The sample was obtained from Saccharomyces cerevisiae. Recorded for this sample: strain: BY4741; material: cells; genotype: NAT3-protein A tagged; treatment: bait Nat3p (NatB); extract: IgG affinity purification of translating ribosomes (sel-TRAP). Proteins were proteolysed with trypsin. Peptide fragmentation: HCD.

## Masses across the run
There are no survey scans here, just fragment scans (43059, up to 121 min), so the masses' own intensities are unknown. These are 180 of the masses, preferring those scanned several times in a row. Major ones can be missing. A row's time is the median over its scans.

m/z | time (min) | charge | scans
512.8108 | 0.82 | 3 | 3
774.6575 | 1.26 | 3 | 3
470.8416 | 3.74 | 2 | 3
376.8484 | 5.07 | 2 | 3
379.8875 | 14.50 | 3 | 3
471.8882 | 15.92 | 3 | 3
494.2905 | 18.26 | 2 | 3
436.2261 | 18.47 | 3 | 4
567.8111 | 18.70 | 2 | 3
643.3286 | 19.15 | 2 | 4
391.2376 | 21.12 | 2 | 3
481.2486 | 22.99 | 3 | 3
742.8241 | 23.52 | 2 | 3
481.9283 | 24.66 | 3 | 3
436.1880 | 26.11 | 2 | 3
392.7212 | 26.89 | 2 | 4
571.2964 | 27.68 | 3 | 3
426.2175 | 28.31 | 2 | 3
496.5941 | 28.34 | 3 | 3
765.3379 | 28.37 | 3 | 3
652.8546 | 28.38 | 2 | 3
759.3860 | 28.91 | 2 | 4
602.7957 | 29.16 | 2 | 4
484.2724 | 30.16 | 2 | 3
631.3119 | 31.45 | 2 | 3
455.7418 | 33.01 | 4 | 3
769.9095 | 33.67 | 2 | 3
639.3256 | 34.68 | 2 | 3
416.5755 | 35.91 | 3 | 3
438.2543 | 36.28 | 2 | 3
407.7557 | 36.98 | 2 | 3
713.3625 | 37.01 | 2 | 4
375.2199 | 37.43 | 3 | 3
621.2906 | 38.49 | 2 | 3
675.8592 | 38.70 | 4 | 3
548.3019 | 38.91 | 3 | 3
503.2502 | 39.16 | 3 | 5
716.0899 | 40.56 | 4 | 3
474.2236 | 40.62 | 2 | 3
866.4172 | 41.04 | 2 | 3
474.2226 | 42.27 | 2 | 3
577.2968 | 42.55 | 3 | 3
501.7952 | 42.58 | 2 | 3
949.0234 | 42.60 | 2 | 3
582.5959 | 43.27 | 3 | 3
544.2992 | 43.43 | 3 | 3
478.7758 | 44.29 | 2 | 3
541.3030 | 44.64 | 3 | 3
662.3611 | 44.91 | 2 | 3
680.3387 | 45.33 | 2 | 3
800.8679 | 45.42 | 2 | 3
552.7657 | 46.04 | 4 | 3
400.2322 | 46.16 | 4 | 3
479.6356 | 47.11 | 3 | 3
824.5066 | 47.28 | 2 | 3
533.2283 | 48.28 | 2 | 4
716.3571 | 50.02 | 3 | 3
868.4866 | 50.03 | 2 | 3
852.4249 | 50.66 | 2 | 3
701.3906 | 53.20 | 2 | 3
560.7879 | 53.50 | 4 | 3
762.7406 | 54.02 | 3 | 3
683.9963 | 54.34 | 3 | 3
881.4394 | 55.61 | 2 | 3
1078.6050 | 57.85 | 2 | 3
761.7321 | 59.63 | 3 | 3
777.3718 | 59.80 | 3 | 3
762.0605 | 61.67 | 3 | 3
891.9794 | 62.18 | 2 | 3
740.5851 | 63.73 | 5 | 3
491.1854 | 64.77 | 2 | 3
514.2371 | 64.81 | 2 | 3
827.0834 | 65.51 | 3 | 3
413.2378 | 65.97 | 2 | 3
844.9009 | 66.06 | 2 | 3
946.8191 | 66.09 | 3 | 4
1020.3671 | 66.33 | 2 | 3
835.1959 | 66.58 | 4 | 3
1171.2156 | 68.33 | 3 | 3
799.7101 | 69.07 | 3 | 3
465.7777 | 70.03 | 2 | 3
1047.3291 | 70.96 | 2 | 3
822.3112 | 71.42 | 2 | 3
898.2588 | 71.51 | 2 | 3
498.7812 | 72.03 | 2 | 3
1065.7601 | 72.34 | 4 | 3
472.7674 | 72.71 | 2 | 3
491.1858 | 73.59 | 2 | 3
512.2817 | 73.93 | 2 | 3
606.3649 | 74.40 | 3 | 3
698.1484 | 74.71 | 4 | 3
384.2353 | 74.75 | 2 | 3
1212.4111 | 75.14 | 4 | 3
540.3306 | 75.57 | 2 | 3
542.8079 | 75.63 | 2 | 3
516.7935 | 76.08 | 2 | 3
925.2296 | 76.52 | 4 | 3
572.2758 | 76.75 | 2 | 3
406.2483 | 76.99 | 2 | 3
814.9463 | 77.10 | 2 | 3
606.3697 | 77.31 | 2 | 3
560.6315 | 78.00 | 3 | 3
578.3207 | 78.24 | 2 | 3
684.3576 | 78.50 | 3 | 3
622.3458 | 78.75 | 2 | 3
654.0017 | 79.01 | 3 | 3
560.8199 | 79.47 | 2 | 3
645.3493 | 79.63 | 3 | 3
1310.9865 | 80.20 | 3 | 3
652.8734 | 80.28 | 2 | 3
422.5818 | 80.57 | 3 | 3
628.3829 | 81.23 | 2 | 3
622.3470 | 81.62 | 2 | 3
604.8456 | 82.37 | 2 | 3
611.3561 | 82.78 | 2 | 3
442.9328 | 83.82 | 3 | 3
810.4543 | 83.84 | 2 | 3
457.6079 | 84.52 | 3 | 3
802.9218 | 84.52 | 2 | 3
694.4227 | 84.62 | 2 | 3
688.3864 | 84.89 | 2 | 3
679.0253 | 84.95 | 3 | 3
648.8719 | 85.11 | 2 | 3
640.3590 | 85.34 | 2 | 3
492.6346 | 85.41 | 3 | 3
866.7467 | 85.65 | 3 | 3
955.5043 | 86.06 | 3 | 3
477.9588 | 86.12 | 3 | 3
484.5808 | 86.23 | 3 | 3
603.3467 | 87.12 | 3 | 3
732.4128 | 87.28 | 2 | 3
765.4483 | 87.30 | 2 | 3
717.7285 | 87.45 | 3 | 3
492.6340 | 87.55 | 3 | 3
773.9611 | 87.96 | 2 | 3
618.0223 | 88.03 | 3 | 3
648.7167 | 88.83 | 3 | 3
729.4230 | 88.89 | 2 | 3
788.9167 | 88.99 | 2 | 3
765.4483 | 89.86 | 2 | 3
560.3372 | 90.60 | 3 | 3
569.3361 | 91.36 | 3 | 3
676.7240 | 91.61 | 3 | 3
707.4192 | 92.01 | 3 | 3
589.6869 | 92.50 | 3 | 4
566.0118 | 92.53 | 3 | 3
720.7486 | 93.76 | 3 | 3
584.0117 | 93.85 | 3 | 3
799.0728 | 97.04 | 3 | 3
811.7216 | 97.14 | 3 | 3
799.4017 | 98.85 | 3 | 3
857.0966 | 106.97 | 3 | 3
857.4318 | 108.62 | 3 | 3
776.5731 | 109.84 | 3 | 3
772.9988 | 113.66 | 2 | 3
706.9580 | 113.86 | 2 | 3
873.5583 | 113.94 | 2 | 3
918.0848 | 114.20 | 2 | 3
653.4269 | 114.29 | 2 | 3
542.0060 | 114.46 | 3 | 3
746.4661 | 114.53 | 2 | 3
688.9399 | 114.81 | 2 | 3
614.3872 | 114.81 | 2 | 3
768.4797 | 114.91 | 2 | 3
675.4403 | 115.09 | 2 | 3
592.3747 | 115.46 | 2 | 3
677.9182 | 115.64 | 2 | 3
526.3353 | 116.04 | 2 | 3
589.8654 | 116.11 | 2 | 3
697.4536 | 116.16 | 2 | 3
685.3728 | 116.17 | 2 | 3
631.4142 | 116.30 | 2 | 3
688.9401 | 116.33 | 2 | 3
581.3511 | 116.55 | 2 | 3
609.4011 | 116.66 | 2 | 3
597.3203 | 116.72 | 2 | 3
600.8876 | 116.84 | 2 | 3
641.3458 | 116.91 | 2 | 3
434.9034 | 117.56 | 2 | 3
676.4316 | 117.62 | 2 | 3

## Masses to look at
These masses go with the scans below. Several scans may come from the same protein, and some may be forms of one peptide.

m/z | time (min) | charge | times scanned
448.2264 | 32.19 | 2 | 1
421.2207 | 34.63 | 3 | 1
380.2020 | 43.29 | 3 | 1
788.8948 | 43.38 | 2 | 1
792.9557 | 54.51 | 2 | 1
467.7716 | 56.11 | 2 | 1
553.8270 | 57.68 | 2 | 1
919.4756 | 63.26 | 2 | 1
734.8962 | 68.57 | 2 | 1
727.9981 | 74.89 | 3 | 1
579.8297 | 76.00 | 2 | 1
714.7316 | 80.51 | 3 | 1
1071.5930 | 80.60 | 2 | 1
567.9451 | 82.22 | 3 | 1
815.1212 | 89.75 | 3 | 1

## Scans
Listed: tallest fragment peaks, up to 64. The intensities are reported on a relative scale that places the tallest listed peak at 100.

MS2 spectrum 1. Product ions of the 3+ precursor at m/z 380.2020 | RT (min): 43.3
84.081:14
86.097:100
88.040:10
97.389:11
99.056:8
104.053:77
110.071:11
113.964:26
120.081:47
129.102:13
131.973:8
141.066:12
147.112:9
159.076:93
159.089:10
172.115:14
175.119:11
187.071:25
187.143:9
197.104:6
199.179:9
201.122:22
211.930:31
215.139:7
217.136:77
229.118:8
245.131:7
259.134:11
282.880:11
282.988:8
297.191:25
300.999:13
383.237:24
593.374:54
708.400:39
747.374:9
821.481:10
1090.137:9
Top hit: DAMIDPLHVK
ID confidence: 99%
Peak annotations: Imm-K-NH3 (84.081), Imm-L/I (86.097), a_1 (88.040), Imm-M (104.053), Imm-H (110.071), y_1-H2O (129.102), y_1 (147.112), a_2 (159.076), b_2 (187.071), internal ID-CO (201.122), internal MI-CO (217.136), internal ID (229.118), internal MI (245.131), y_5(2+) (297.191), y_3 (383.237), y_5 (593.374), y_6 (708.400), y_7 (821.481)

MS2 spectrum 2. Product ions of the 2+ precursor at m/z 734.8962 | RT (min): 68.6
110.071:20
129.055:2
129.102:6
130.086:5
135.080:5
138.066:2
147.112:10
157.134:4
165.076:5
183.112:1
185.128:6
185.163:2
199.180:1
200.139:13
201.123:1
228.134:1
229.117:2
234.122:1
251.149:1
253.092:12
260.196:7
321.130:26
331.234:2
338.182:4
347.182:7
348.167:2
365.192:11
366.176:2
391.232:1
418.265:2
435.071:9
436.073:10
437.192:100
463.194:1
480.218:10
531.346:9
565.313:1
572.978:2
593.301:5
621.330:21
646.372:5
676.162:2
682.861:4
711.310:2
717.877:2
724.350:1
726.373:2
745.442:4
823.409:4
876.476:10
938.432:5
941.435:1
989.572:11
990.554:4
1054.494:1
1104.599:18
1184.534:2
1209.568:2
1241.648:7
Top hit: NLHDIMVDLSALK
ID confidence: 99%
Peak annotations: Imm-H (110.071), y_1-H2O (129.102), y_1-NH3 (130.086), y_1 (147.112), internal AL-CO (157.134), internal LS-H2O (183.112), internal AL (185.128), a_2 (200.139), internal LS (201.123), b_2 (228.134), internal DI (229.117), internal LH (251.149), internal HD (253.092), y_2 (260.196), y_3 (331.234), b_3-H2O (347.182), b_3-NH3 (348.167), b_3 (365.192), internal LHD (366.176), y_4 (418.265), b_4-NH3 (463.194), b_4 (480.218), y_5 (531.346), b_5 (593.301), y_11(2+) (621.330), y_6 (646.372), b_6 (724.350), precursor-NH3(2+) (726.373), y_7 (745.442), b_7 (823.409), y_8 (876.476), b_8 (938.432), y_9 (989.572), y_10 (1104.599), y_11 (1241.648)

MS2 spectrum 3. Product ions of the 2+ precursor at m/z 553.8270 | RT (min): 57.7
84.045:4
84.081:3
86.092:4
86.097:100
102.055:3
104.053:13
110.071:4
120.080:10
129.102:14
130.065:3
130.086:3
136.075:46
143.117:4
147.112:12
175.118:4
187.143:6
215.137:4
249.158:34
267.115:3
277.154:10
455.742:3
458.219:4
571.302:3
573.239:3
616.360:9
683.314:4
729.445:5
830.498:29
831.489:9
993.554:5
Top hit: IYTIENILK
ID confidence: 99%
Peak annotations: Imm-E-H2O (84.045), Imm-K-NH3 (84.081), Imm-L/I (86.097), Imm-E (102.055), y_1-H2O (129.102), y_1-NH3 (130.086), Imm-Y (136.075), y_1 (147.112), internal TI-CO (187.143), internal TI (215.137), a_2 (249.158), b_2 (277.154), internal TIEN (458.219), y_5 (616.360), y_6 (729.445), y_7 (830.498), y_8 (993.554)

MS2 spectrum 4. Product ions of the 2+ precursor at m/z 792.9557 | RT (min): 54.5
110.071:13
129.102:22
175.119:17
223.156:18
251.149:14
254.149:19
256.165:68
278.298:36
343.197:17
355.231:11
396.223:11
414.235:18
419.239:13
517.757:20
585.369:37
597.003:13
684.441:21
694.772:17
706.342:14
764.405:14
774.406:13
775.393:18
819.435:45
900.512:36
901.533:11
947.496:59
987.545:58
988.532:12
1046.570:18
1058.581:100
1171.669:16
Top hit: ATVAAIASSEVPTVIR
ID confidence: 90%
Peak annotations: y_1 (175.119), b_3-H2O (254.149), internal AAI (256.165), b_4 (343.197), internal VAAI (355.231), b_5-H2O (396.223), b_5 (414.235), y_5 (585.369), y_6 (684.441), y_8 (900.512), y_9 (987.545), y_10 (1058.581), y_11 (1171.669)

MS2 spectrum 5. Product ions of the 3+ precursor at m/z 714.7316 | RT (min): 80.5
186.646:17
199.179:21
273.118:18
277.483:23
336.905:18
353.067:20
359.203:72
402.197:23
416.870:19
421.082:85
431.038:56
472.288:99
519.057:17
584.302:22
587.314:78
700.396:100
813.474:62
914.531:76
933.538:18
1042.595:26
Top hit: TSNVSILSGQLQTLLDLPSR
ID confidence: 90%
Peak annotations: internal SGQ (273.118), y_3 (359.203), b_4 (402.197), y_4 (472.288), b_6-H2O (584.302), y_5 (587.314), y_6 (700.396), y_7 (813.474), y_8 (914.531), y_9 (1042.595)

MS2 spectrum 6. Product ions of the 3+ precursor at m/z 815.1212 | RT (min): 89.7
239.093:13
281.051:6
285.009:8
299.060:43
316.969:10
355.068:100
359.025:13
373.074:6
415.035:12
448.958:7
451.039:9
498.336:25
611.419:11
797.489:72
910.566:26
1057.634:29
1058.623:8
Top hit: ILDSSVLQSENSLFLGELPLLR
ID confidence: 60%
Peak annotations: y_4 (498.336), y_5 (611.419), y_7 (797.489), y_8 (910.566), y_9 (1057.634)

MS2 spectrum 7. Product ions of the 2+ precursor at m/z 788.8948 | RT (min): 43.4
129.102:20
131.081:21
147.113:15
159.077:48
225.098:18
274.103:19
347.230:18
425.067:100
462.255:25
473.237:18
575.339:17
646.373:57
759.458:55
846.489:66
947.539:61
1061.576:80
Top hit: SADNQNTSLALDSLK
ID confidence: 99%
Peak annotations: y_1-H2O (129.102), a_2 (131.081), y_1 (147.113), b_2 (159.077), b_3 (274.103), y_3 (347.230), y_4 (462.255), y_5 (575.339), y_6 (646.373), y_7 (759.458), y_8 (846.489), y_9 (947.539), y_10 (1061.576)

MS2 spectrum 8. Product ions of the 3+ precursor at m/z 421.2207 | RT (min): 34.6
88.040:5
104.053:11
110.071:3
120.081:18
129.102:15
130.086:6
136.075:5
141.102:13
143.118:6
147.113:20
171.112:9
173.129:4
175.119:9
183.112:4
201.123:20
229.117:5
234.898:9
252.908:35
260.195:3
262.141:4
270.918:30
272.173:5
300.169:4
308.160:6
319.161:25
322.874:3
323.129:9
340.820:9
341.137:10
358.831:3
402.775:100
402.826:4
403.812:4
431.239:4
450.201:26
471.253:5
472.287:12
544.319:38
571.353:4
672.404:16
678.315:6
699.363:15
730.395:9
Top hit: KNVELDIMGDK
ID confidence: 99%
Peak annotations: Imm-D (88.040), Imm-M (104.053), y_1-H2O (129.102), y_1-NH3 (130.086), y_1 (147.113), y_2 (262.141), y_3 (319.161), y_4 (450.201), b_4 (471.253), y_6 (678.315), b_6 (699.363)

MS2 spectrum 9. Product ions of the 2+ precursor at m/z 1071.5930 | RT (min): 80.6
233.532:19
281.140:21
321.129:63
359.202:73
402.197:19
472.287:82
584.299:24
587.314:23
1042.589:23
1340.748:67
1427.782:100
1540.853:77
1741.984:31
The same neutral mass as scan 5, in a different charge state and at about the same time. Shared peaks include scan 5's b_4, y_3, y_4, y_5 and y_9.
Top hit: TSNVSILSGQLQTLLDLPSR
ID confidence: 90%
Peak annotations: y_3 (359.202), b_4 (402.197), y_4 (472.287), b_6-H2O (584.299), y_5 (587.314), y_9 (1042.589), y_12 (1340.748), y_13 (1427.782), y_14 (1540.853)

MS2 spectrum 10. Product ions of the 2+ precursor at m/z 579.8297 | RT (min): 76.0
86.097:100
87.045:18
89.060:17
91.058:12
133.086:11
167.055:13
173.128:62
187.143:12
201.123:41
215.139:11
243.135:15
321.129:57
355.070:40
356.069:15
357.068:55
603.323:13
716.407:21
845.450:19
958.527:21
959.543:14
Top hit: SILEILEWR
ID confidence: 99%
Peak annotations: Imm-L/I (86.097), a_2 (173.128), b_2 (201.123), internal LE-CO (215.139), internal LE (243.135), y_4 (603.323), y_5 (716.407), y_6 (845.450), y_7 (958.527)

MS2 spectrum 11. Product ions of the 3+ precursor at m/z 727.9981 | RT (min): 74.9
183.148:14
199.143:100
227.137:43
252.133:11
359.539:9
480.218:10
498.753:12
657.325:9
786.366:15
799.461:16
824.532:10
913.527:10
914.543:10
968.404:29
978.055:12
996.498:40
Top hit: NDIHPFEDMSPLEFFSEK
ID confidence: 90%
Peak annotations: b_4 (480.218), y_8(2+) (498.753), y_5 (657.325), y_6 (786.366), b_8 (968.404), y_8 (996.498)

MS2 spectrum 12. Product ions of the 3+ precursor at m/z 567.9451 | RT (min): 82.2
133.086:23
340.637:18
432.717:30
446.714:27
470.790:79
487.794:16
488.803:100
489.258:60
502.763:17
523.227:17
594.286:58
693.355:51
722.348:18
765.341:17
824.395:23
Top hit: IYDMIELMVADNFK
ID confidence: 90%
Peak annotations: y_5 (594.286), y_6 (693.355), b_6 (765.341), y_7 (824.395)

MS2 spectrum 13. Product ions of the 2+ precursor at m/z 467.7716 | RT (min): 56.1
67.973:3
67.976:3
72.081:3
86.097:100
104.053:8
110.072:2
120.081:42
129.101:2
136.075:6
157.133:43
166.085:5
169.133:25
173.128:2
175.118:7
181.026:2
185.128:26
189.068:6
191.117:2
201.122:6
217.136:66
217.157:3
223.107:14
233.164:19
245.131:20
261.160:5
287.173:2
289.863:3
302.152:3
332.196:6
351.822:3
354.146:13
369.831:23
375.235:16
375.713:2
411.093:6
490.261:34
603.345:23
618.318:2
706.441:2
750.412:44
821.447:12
Top hit: LAFLDSIR
ID confidence: 99%
Peak annotations: Imm-L/I (86.097), Imm-F (120.081), a_2 (157.133), internal SI-CO (173.128), y_1 (175.118), b_2 (185.128), internal SI (201.122), internal FL-CO (233.164), internal FL (261.160), b_3 (332.196), y_3 (375.235), y_6(2+) (375.713), y_4 (490.261), y_5 (603.345), y_6 (750.412), y_7 (821.447)

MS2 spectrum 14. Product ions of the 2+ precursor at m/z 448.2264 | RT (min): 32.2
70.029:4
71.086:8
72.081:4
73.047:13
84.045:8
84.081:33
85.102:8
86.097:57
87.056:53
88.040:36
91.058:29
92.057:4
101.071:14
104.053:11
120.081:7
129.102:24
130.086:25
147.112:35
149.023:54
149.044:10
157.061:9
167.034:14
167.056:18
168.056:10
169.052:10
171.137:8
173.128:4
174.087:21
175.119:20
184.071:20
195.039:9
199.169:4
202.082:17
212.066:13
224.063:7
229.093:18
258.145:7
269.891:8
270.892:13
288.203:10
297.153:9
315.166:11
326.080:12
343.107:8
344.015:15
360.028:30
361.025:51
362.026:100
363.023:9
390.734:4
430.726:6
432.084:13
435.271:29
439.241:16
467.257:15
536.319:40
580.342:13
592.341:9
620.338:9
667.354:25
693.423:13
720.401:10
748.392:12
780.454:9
Top hit: NNMTFIR
ID confidence: 99%
Peak annotations: Imm-L/I (86.097), a_1 (87.056), Imm-M (104.053), Imm-F (120.081), y_1 (175.119), b_2-NH3 (212.066), b_2 (229.093), y_2 (288.203), b_3-NH3 (343.107), y_3 (435.271), y_4 (536.319), y_5 (667.354)

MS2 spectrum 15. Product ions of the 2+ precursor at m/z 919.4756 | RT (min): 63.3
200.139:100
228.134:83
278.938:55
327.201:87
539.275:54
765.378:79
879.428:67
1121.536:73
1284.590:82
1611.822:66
Top hit: QVVINYLENPESAFSK
ID confidence: 90%
Peak annotations: a_2 (200.139), b_2 (228.134), b_3 (327.201), y_5 (539.275), y_7 (765.378), y_8 (879.428), y_10 (1121.536), y_11 (1284.590)

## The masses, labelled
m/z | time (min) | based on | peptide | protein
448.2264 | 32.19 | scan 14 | NNMTFIR | RPF2
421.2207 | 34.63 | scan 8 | KNVELDIMGDK | RPF2
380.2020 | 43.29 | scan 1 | DAMIDPLHVK | IML1
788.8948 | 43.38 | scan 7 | SADNQNTSLALDSLK | IML1
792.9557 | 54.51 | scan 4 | ATVAAIASSEVPTVIR | SED4
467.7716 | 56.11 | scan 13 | LAFLDSIR | IML1
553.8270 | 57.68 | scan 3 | IYTIENILK | CRM2
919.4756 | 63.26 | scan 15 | QVVINYLENPESAFSK | CRM2
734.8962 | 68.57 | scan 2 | NLHDIMVDLSALK | RPF2
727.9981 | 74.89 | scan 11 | NDIHPFEDMSPLEFFSEK | RPF2
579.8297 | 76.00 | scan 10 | SILEILEWR | CRM2
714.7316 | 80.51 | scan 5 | TSNVSILSGQLQTLLDLPSR | IML1
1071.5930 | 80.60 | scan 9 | TSNVSILSGQLQTLLDLPSR | IML1
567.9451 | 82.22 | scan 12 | IYDMIELMVADNFK | RPF2
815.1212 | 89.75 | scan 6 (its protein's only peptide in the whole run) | ILDSSVLQSENSLFLGELPLLR (uncertain) | BUD2, if the peptide is right (rests on one peptide)

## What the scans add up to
- Scans 1, 5, 7, 9 and 13: 4 peptides of Vacuolar membrane-associated protein IML1 (IML1, P47170). These scans cover residues 169-188, 239-246, 680-694 and 1039-1048 of its 1584 residues.
- Scans 2, 8, 11, 12 and 14: 5 peptides of Ribosome biogenesis protein RPF2 (RPF2, P36160). These scans cover residues 41-53, 64-81, 98-104, 110-123 and 261-271 of its 344 residues.
- Scans 3, 10 and 15: 3 peptides of Homeostatic regulator of DAG (CRM2, Q12275). These scans cover residues 456-471, 981-989 and 1328-1336 of its 1648 residues.